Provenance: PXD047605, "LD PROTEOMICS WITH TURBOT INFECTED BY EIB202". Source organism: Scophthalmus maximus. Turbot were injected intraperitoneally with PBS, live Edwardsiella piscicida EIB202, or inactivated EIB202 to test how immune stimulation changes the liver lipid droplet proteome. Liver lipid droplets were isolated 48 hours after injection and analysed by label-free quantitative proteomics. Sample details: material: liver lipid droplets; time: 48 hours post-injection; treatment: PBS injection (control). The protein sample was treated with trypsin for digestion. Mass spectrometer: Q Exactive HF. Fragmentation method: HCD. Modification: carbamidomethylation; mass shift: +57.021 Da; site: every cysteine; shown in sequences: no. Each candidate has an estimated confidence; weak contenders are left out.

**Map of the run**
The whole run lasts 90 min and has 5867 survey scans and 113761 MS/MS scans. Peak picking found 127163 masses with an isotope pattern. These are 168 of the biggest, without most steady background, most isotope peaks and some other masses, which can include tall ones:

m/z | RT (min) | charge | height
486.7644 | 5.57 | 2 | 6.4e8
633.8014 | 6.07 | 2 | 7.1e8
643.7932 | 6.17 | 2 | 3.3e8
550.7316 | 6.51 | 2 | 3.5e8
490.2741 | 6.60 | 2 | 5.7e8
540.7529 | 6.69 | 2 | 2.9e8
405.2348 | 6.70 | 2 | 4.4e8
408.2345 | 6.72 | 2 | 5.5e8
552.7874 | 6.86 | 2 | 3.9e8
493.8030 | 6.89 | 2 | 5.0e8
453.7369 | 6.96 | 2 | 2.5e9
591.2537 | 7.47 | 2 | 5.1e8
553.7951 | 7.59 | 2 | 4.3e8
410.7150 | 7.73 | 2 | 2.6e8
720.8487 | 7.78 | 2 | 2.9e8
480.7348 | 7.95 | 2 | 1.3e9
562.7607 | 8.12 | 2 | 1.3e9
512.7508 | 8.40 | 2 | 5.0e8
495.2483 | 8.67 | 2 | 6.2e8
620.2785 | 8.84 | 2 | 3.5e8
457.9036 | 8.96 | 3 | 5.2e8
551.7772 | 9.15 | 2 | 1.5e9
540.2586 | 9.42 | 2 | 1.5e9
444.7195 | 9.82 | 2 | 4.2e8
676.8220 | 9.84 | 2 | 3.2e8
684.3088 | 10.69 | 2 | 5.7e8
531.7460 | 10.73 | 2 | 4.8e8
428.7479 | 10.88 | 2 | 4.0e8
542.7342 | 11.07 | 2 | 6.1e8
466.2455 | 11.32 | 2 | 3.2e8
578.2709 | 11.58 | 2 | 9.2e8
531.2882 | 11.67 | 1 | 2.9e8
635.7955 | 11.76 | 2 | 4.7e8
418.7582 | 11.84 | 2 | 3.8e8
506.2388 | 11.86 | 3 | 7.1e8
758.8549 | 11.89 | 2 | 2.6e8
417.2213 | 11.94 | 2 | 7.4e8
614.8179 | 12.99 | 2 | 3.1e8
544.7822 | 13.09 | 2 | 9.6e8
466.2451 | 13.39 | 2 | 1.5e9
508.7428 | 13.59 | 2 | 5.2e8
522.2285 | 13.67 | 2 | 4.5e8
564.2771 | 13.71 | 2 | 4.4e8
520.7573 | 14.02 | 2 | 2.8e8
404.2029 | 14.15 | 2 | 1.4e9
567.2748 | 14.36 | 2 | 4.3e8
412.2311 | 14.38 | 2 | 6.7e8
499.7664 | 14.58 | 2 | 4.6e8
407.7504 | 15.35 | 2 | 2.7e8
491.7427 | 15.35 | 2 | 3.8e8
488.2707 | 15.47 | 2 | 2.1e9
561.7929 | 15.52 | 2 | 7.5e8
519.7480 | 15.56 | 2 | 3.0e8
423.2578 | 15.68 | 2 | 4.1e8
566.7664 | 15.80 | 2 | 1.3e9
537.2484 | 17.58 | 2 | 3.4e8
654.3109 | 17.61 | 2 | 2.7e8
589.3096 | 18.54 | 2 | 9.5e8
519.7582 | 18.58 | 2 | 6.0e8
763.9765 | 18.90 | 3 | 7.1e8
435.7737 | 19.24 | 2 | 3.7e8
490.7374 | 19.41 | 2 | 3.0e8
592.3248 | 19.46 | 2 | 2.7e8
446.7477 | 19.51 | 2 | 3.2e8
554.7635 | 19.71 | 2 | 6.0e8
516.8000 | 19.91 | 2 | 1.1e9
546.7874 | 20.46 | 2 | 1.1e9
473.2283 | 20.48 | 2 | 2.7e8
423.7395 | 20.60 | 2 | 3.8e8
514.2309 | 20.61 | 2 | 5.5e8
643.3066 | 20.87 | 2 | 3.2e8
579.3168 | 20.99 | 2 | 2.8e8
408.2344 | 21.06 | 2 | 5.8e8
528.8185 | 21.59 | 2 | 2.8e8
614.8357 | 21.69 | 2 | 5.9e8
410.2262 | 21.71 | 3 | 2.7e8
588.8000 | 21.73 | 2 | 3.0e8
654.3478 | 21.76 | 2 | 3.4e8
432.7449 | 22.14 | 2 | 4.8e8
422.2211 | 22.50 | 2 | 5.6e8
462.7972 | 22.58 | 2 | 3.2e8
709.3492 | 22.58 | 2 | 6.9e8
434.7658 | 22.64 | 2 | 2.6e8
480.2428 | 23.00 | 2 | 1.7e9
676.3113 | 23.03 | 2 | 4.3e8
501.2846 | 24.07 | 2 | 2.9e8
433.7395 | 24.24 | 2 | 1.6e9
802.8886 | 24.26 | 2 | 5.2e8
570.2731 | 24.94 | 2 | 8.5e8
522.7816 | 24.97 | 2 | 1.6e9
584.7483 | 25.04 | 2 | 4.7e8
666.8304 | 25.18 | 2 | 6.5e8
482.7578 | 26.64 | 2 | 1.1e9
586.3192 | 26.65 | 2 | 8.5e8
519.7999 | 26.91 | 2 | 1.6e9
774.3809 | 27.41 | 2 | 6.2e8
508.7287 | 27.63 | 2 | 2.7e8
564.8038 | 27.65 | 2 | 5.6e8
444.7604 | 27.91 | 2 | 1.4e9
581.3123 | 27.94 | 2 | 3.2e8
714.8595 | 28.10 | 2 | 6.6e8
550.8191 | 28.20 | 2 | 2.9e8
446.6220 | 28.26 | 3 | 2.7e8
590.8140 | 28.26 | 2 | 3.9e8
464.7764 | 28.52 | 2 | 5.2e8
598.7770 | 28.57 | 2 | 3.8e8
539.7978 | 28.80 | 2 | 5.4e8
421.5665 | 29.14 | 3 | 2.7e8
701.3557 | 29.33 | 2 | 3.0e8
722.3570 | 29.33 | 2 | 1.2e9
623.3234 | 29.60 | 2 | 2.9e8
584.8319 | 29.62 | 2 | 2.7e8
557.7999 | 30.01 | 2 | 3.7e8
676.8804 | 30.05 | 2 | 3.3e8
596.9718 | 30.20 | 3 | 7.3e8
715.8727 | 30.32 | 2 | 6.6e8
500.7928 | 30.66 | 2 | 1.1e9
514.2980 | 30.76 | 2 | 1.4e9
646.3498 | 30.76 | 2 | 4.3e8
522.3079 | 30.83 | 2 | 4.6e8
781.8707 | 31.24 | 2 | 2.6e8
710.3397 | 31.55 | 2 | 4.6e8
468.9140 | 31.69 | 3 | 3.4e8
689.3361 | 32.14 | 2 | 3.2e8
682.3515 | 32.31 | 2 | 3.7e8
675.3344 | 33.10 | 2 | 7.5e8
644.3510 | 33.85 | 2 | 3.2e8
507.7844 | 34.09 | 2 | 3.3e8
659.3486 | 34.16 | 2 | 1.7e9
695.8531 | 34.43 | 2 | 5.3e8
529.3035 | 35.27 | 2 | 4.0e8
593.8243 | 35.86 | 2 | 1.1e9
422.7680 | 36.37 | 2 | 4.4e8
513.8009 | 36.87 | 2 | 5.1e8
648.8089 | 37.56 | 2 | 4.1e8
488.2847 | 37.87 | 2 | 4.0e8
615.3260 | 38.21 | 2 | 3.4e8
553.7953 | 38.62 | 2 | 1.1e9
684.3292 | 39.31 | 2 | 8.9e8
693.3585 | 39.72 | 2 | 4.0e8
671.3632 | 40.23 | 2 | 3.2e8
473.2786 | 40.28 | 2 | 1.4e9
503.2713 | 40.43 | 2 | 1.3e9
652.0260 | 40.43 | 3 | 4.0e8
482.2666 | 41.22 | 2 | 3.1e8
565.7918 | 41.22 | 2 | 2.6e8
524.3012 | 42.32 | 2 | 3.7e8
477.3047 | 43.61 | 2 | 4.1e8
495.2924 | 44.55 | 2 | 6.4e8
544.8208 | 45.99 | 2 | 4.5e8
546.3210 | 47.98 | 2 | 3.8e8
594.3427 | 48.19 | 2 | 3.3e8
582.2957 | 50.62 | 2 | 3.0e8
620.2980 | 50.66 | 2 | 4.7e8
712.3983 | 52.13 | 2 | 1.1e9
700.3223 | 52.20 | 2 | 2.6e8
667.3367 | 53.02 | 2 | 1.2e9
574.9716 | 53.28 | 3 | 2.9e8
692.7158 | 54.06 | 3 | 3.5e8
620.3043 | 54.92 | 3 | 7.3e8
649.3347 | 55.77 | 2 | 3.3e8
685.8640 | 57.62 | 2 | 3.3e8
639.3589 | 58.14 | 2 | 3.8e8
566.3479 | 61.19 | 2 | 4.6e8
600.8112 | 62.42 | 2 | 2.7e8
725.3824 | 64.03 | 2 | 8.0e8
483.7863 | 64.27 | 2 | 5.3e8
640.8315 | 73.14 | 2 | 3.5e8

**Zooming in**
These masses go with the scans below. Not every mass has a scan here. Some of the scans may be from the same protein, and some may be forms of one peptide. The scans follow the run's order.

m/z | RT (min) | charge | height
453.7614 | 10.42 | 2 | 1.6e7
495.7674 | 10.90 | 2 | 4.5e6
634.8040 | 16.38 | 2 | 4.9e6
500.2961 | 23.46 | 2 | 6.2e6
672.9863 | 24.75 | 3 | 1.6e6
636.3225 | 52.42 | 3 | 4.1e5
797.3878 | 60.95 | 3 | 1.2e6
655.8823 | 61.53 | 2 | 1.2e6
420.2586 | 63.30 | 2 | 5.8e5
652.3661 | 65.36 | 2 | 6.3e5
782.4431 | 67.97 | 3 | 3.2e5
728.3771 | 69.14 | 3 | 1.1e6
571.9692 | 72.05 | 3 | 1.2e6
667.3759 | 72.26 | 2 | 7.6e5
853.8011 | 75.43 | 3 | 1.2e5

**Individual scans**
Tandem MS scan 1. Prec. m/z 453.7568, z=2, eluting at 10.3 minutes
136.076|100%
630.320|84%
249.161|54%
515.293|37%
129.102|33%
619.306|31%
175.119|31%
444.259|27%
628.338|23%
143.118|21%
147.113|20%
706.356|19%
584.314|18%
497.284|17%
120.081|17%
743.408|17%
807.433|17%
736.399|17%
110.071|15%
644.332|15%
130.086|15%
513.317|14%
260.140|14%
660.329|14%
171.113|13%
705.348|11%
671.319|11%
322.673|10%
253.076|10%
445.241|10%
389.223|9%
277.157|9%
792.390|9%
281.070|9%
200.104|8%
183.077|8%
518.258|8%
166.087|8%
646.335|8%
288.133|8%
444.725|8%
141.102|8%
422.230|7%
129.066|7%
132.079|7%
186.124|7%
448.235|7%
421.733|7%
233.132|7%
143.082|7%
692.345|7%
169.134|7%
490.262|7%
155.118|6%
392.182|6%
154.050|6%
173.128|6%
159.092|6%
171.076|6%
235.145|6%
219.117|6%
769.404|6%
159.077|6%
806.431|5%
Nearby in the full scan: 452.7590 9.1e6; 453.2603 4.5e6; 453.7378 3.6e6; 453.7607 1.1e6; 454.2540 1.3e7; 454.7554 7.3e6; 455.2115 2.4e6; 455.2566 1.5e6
Candidate: VAALQNYK
ID confidence: 50%
Could also be: VAGFSVQAK (prob. 10%)
Source protein: BZIP domain-containing protein (F2P81_010939, A0A6A4SQI7), if the peptide is right
Peak assignments for the first candidate: 147.11 -> y1, 736.40 -> y6, 807.43 -> y7, 171.11 -> b2, 129.10 -> y1-H2O, 130.09 -> y1-NH3, 143.12 -> a2, 445.24 -> parent-NH3++, 136.08 -> imm(Y)

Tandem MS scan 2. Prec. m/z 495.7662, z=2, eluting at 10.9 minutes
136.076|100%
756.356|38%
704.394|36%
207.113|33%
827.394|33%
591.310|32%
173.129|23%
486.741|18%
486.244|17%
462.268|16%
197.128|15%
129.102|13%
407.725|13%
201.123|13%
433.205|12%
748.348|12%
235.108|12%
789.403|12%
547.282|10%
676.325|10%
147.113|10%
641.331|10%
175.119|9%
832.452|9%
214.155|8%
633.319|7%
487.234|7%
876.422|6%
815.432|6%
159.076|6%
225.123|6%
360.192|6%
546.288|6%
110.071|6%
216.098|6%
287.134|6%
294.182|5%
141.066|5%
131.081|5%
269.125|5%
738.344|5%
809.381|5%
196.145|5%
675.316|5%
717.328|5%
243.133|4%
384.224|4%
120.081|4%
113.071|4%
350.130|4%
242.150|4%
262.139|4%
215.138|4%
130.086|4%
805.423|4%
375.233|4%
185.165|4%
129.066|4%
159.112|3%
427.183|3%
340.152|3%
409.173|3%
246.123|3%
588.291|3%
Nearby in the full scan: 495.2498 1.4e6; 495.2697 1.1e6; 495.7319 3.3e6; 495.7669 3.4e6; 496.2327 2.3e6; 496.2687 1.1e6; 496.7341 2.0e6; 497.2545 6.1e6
Candidate: ASQLESVTR
ID confidence: 99%
Source protein: Pecanex-like protein (pcnx1, A0A8D3C4N1)
Peak assignments: 175.12 -> y1, 375.23 -> y3, 462.27 -> y4, 591.31 -> y5, 704.39 -> y6, 832.45 -> y7, 159.08 -> b2, 287.13 -> b3, 815.43 -> y7-NH3, 407.73 -> y7-H2O++, 141.07 -> b2-H2O, 269.13 -> b3-H2O, 131.08 -> a2
Looks chimeric with: QLDSLGNDK/2 at m/z 495.25, with 147.11 -> y1, 242.15 -> b2, 262.14 -> y2, 433.21 -> y4, 546.29 -> y5, 633.32 -> y6, 748.35 -> y7

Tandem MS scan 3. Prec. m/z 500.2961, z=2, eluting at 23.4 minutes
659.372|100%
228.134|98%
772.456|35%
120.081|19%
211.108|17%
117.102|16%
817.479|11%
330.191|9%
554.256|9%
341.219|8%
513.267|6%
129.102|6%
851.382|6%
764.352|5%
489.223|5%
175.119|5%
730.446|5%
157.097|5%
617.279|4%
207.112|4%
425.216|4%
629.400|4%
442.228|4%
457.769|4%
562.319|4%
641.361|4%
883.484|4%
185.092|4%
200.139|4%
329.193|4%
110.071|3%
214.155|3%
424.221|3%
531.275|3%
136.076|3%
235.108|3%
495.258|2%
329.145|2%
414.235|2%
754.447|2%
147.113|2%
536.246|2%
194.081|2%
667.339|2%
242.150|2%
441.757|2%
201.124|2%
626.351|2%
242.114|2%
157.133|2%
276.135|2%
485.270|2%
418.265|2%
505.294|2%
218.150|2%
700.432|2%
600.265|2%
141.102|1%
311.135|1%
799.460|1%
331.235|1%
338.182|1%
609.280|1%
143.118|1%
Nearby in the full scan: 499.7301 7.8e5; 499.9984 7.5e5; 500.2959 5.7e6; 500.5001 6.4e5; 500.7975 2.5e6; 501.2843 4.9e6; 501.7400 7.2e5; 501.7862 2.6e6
Candidate: VQIPGSSLAK
ID confidence: 99%
Source protein: Ig-like domain-containing protein (LOC118319988, A0A8D3B5M5)
Peak assignments: 147.11 -> y1, 218.15 -> y2, 331.24 -> y3, 418.27 -> y4, 505.29 -> y5, 562.32 -> y6, 659.37 -> y7, 330.19 -> y7++, 772.46 -> y8, 228.13 -> b2, 341.22 -> b3, 129.10 -> y1-H2O, 201.12 -> y2-NH3, 641.36 -> y7-H2O, 754.45 -> y8-H2O, 883.48 -> y9-NH3, 441.76 -> y9-H2O++, 211.11 -> b2-NH3, 200.14 -> a2, 214.16 -> int QI-CO, 242.11 -> int PGS, 242.15 -> int QI, 329.15 -> int PGSS, 442.23 -> int PGSSL, 513.27 -> int PGSSLA

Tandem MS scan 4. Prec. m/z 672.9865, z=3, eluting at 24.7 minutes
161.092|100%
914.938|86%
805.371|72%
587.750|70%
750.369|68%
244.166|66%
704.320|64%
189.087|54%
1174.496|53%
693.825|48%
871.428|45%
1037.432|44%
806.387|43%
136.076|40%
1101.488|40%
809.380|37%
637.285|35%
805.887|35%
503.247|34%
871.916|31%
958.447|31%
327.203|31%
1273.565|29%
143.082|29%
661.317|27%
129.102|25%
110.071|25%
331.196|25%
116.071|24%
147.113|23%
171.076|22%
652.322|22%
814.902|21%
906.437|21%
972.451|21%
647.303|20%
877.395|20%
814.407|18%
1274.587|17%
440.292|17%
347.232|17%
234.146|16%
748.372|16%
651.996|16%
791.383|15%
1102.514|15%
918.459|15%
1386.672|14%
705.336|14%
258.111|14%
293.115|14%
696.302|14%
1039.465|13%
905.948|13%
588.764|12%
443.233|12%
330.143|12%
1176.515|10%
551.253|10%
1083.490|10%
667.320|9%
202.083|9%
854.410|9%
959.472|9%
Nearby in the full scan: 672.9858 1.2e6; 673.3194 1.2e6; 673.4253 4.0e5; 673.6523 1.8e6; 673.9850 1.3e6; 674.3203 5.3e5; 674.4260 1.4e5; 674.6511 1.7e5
Candidate: TSSNQLLVHCESSGWSPK
ID confidence: 99%
Source protein: Ig-like domain-containing protein (LOC118319988, A0A8D3B5M5)
Peak assignments: 147.11 -> y1, 244.17 -> y2, 331.20 -> y3, 661.32 -> y6, 748.37 -> y7, 877.40 -> y8, 1037.43 -> y9, 1174.50 -> y10, 587.75 -> y10++, 1273.57 -> y11, 637.29 -> y11++, 1386.67 -> y12, 693.83 -> y12++, 750.37 -> y13++, 814.41 -> y14++, 871.43 -> y15++, 914.94 -> y16++, 958.45 -> y17++, 189.09 -> b2, 129.10 -> y1-H2O, 805.89 -> y14-NH3++, 905.95 -> y16-H2O++, 906.44 -> y16-NH3++, 171.08 -> b2-H2O, 258.11 -> b3-H2O, 161.09 -> a2, 667.32 -> parent-NH3+++, 202.08 -> int SN, 330.14 -> int SNQ, 110.07 -> imm(H), 806.39 -> y14-NH3++ 13C, 814.90 -> y14++ 13C

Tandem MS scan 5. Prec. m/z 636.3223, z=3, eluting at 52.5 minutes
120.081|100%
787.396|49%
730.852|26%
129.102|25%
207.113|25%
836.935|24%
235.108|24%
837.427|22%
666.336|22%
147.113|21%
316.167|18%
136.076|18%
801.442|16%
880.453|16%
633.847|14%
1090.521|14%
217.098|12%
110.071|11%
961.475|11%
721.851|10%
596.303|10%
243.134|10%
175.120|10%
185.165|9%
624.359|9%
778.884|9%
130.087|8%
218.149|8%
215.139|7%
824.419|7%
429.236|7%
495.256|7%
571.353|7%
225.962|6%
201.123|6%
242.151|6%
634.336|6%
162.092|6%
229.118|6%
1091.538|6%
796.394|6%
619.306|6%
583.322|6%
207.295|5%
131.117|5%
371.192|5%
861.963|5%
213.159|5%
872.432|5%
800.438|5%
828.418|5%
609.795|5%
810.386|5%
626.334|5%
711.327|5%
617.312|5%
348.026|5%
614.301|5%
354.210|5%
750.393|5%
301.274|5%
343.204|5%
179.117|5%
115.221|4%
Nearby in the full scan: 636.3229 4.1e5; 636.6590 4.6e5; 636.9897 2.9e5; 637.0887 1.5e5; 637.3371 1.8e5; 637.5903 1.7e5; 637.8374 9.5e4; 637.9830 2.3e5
Candidate: FSVLELQEHLDTYNAK
ID confidence: 99%
Source protein: Furry homolog, like (FRYL, A0A8D3ARZ3)
Peak assignments: 147.11 -> y1, 218.15 -> y2, 495.26 -> y4, 596.30 -> y5, 711.33 -> y6, 824.42 -> y7, 961.48 -> y8, 1090.52 -> y9, 609.80 -> y10++, 666.34 -> y11++, 730.85 -> y12++, 787.40 -> y13++, 836.94 -> y14++, 880.45 -> y15++, 235.11 -> b2, 129.10 -> y1-H2O, 130.09 -> y1-NH3, 201.12 -> y2-NH3, 721.85 -> y12-H2O++, 778.88 -> y13-NH3++, 828.42 -> y14-NH3++, 217.10 -> b2-H2O, 316.17 -> b3-H2O, 872.43 -> b15-NH3++, 207.11 -> a2, 185.17 -> int VL-CO, 213.16 -> int VL, 215.14 -> int LE-CO, 229.12 -> int LD, 242.15 -> int LQ, 243.13 -> int LE, 371.19 -> int ELQ, 429.24 -> int SVLE, 110.07 -> imm(H), 120.08 -> imm(F), 136.08 -> imm(Y)

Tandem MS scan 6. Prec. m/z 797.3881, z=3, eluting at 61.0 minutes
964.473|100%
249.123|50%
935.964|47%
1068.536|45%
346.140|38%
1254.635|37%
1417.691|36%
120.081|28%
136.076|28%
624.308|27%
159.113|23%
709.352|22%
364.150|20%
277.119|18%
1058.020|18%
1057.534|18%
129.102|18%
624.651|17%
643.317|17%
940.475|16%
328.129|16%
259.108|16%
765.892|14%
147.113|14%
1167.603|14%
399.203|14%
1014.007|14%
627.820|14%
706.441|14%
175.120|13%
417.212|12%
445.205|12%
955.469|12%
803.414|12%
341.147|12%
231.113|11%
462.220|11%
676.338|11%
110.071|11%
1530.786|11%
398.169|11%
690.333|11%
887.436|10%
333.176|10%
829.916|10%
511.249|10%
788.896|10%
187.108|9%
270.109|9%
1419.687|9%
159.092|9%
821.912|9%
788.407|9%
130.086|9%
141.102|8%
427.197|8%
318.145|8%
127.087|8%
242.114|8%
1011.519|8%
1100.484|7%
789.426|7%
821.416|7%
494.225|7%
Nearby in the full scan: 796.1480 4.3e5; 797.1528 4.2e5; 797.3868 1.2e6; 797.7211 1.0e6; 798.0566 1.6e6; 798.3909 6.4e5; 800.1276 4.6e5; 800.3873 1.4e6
Candidate: EFSVGPDQLYSVGAHLEVEADK
ID confidence: 99%
Source protein: Ig-like domain-containing protein (LOC118319988, A0A8D3B5M5)
Peak assignments: 147.11 -> y1, 333.18 -> y3, 462.22 -> y4, 690.33 -> y6, 803.41 -> y7, 940.48 -> y8, 1011.52 -> y9, 1068.54 -> y10, 1167.60 -> y11, 1254.64 -> y12, 627.82 -> y12++, 1417.69 -> y13, 709.35 -> y13++, 1530.79 -> y14, 765.89 -> y14++, 829.92 -> y15++, 887.44 -> y16++, 935.96 -> y17++, 964.47 -> y18++, 1014.01 -> y19++, 676.34 -> y19+++, 1057.53 -> y20++, 277.12 -> b2, 364.15 -> b3, 129.10 -> y1-H2O, 130.09 -> y1-NH3, 821.42 -> y15-NH3++, 259.11 -> b2-H2O, 346.14 -> b3-H2O, 445.21 -> b4-H2O, 249.12 -> a2, 159.11 -> int SV-CO, 187.11 -> int SV, 270.11 -> int GPD, 341.15 -> int PDQ, 398.17 -> int GPDQ, 110.07 -> imm(H), 120.08 -> imm(F), 136.08 -> imm(Y), 821.91 -> y15-NH3++ 13C

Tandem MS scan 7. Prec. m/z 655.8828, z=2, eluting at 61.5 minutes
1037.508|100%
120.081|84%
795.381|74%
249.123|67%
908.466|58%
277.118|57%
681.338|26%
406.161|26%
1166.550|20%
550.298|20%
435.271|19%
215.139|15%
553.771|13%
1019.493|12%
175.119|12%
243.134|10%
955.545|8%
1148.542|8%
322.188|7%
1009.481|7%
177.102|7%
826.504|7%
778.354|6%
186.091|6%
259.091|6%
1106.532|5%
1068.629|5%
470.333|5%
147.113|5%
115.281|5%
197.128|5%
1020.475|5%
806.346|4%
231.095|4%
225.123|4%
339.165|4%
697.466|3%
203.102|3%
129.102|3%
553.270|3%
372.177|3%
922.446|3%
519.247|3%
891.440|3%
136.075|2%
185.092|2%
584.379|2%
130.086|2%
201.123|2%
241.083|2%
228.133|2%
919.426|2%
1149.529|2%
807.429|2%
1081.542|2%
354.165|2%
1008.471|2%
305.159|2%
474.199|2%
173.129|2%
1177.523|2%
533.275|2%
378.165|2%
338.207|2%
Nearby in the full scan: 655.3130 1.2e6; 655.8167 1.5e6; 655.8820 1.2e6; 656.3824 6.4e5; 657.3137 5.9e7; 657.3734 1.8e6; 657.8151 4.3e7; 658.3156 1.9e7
Candidate: ELLEELNPIIK
ID confidence: 90%
Source protein: Furry homolog, like (FRYL, A0A8D3ARZ3)
Peak assignments: 147.11 -> y1, 470.33 -> y4, 584.38 -> y5, 697.47 -> y6, 826.50 -> y7, 955.55 -> y8, 1068.63 -> y9, 243.13 -> b2, 129.10 -> y1-H2O, 130.09 -> y1-NH3, 225.12 -> b2-H2O, 338.21 -> b3-H2O, 215.14 -> a2

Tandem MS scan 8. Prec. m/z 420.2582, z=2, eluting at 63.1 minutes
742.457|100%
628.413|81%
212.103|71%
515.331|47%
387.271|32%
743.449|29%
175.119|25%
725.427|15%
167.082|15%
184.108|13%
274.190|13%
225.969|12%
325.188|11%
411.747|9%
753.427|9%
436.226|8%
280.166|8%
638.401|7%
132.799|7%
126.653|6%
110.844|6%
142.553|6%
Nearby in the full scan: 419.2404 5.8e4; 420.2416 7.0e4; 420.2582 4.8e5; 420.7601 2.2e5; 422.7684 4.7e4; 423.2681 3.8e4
Candidate: unidentified

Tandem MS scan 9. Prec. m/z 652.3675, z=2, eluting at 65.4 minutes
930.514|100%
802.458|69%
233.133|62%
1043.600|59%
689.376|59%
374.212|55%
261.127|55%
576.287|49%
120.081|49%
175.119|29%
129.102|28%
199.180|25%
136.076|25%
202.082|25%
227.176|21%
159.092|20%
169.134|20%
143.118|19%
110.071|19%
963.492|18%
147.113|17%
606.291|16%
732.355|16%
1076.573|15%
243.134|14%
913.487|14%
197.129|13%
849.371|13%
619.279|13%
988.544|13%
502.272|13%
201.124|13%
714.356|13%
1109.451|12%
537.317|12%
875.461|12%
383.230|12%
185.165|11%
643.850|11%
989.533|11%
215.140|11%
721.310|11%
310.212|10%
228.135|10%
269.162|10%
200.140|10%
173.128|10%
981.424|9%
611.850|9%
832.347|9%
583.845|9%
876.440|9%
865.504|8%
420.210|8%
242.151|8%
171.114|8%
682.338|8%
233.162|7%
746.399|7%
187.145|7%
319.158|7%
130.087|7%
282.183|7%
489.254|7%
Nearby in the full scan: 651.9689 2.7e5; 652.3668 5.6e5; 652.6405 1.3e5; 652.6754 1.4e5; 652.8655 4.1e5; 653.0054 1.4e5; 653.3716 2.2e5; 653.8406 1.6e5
Candidate: M[Oxidation]LLQLISQWR
ID confidence: 90%
Source protein: Furry homolog, like (FRYL, A0A8D3ARZ3)
Peak assignments: 175.12 -> y1, 489.25 -> y3, 576.29 -> y4, 689.38 -> y5, 802.46 -> y6, 930.51 -> y7, 1043.60 -> y8, 261.13 -> b2, 374.21 -> b3, 502.27 -> b4, 913.49 -> y7-NH3, 197.13 -> b2-CH4SO, 310.21 -> b3-CH4SO, 233.13 -> a2, 643.85 -> parent-NH3++, 173.13 -> int IS-CO, 199.18 -> int LL-CO, 201.12 -> int IS, 227.18 -> int LL, 242.15 -> int LQ, 159.09 -> imm(W)
Looks chimeric with: M[Oxidation]AATEVLIEMQDWTGDK/3 at m/z 651.97, with 147.11 -> y1, 319.16 -> y3, 420.21 -> y4, 606.29 -> y5, 619.28 -> b6, 732.36 -> b7, 849.37 -> y7, 1109.45 -> y9

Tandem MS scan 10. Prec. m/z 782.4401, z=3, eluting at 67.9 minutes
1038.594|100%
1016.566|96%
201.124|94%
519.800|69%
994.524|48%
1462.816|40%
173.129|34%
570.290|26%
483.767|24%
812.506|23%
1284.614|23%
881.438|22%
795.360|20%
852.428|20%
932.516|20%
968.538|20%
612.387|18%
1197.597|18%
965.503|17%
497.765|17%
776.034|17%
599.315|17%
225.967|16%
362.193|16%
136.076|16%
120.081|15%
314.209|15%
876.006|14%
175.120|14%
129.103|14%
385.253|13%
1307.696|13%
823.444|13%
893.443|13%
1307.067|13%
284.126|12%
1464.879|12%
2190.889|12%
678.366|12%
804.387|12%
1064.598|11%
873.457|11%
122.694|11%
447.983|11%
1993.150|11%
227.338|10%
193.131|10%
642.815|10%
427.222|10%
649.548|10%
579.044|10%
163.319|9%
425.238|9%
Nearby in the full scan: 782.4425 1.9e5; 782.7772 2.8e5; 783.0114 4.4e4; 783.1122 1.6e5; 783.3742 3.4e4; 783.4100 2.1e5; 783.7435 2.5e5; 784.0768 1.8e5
Candidate: no reliable match

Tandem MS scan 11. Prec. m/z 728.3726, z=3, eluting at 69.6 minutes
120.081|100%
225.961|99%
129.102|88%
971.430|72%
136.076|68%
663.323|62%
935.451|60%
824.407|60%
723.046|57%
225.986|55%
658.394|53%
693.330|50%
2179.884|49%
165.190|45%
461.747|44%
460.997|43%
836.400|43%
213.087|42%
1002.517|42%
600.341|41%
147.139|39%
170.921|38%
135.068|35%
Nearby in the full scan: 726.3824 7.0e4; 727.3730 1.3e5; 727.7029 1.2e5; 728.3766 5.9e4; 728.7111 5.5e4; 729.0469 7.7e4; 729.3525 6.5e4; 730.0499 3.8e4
Candidate: unknown

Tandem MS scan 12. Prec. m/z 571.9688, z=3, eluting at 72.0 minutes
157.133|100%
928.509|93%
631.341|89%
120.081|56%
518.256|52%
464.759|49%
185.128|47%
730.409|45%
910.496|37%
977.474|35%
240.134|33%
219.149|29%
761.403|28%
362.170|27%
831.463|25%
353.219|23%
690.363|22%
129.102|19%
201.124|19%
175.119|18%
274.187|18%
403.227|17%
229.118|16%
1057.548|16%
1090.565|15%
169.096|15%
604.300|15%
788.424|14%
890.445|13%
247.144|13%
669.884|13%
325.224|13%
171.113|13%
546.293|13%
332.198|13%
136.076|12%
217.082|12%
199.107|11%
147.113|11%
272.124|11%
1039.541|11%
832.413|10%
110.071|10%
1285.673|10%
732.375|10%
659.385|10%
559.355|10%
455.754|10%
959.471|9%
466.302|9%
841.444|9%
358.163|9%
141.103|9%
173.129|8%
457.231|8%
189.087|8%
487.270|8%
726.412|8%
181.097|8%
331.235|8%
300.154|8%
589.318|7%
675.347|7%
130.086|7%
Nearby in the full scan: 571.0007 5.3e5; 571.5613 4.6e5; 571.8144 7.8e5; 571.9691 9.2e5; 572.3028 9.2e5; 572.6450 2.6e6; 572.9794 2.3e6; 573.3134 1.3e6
Candidate: GDVPAALLSEATEELAK
ID confidence: 90%
Source protein: Macrophage migration inhibitory factor (SMAX5B_002486, A0A2U9C8H1)
Peak assignments: 147.11 -> y1, 331.24 -> y3, 589.32 -> y5, 690.36 -> y6, 761.40 -> y7, 890.45 -> y8, 977.47 -> y9, 1090.57 -> y10, 272.12 -> b3, 129.10 -> y1-H2O, 130.09 -> y1-NH3, 201.12 -> y2-NH3, 959.47 -> y9-H2O
Looks chimeric with: AIFVDLEPTVIDEVR/3 at m/z 572.64, with 175.12 -> y1, 185.13 -> b2, 274.19 -> y2, 332.20 -> b3, 403.23 -> y3, 518.26 -> y4, 546.29 -> b5, 631.34 -> y5, 730.41 -> y6, 928.51 -> y8, 1057.55 -> y9

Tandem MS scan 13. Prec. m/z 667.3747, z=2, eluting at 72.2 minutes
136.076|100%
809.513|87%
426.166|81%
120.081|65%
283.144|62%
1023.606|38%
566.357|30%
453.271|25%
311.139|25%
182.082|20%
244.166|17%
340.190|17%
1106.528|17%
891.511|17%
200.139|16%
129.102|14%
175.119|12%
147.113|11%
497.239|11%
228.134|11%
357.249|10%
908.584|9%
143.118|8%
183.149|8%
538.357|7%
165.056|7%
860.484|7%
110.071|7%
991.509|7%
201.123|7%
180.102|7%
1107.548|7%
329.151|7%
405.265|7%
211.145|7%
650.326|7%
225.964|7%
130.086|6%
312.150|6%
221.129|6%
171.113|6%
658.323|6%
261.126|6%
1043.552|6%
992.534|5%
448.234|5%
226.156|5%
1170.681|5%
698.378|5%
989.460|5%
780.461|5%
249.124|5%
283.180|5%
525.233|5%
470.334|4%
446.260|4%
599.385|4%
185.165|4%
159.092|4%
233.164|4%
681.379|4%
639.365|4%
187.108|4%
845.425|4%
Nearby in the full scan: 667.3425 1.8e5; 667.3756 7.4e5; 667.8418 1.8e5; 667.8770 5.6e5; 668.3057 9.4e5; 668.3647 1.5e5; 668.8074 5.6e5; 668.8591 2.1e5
Candidate: YFDVPIEILPK
ID confidence: 99%
Source protein: glycerol kinase (LOC118282560, A0A8D3BQ61)
Peak assignments: 147.11 -> y1, 244.17 -> y2, 357.25 -> y3, 470.33 -> y4, 599.39 -> y5, 809.51 -> y7, 405.27 -> y7++, 908.58 -> y8, 1023.61 -> y9, 1170.68 -> y10, 311.14 -> b2, 426.17 -> b3, 525.23 -> b4, 129.10 -> y1-H2O, 130.09 -> y1-NH3, 226.16 -> y2-H2O, 283.14 -> a2, 497.24 -> a4, 183.15 -> int PI-CO, 211.15 -> int PI, 453.27 -> int PIEI, 566.36 -> int PIEIL, 120.08 -> imm(F), 136.08 -> imm(Y)

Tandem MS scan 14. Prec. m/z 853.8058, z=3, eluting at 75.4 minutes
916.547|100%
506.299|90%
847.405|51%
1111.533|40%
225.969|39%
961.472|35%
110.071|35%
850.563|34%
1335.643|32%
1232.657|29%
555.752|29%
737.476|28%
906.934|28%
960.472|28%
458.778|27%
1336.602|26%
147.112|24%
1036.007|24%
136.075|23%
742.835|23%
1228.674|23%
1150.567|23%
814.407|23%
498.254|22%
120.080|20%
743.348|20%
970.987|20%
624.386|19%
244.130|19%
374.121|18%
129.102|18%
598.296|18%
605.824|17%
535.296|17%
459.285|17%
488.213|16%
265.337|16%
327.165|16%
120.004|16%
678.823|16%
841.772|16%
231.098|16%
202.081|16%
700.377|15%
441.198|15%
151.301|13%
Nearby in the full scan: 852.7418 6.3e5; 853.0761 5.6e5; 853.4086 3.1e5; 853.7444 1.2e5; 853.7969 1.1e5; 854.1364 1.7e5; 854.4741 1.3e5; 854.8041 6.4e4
Candidate: IILHFLISM[Oxidation]SGVNSDPSLLPYVK
ID confidence: 90%
Source protein: Furry homolog, like (FRYL, A0A8D3ARZ3)
Peak assignments: 147.11 -> y1, 506.30 -> y4, 916.55 -> y8, 458.78 -> y8++, 1232.66 -> y11, 624.39 -> b5, 737.48 -> b6, 850.56 -> b7, 1228.67 -> b11, 129.10 -> y1-H2O, 244.13 -> int SGV, 110.07 -> imm(H), 120.08 -> imm(F), 136.08 -> imm(Y)

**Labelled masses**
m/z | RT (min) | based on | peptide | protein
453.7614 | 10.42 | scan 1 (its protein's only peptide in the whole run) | VAALQNYK (uncertain) | BZIP domain-containing protein (A0A6A4SQI7), if the peptide is right (rests on one peptide)
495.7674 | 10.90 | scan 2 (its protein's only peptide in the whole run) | ASQLESVTR | pcnx1 (rests on one peptide)
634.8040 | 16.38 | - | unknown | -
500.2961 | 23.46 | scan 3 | VQIPGSSLAK | Ig-like domain-containing protein (A0A8D3B5M5)
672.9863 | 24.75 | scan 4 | TSSNQLLVHCESSGWSPK | Ig-like domain-containing protein (A0A8D3B5M5)
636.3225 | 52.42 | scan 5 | FSVLELQEHLDTYNAK | FRYL
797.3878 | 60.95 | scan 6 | EFSVGPDQLYSVGAHLEVEADK | Ig-like domain-containing protein (A0A8D3B5M5)
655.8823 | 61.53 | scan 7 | ELLEELNPIIK | FRYL
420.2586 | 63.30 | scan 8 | unknown | -
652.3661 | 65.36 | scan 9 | M[Oxidation]LLQLISQWR | FRYL
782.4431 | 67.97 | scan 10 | unknown | -
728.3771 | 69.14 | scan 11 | unknown | -
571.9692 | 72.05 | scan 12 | GDVPAALLSEATEELAK | Macrophage migration inhibitory factor (A0A2U9C8H1)
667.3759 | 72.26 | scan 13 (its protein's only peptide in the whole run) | YFDVPIEILPK | glycerol kinase (A0A8D3BQ61) (rests on one peptide)
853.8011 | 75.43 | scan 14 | IILHFLISM[Oxidation]SGVNSDPSLLPYVK | FRYL

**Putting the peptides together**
- Scans 3, 4 and 6: 3 peptides of Ig-like domain-containing protein (LOC118319988, A0A8D3B5M5). These scans cover residues 177-194, 212-233 and 242-251 of its 566 residues.
- Scans 5, 7, 9 and 14: 4 peptides of Furry homolog, like (FRYL, A0A8D3ARZ3). These scans cover residues 739-748, 1049-1059, 1504-1526 and 2938-2953 of its 3163 residues.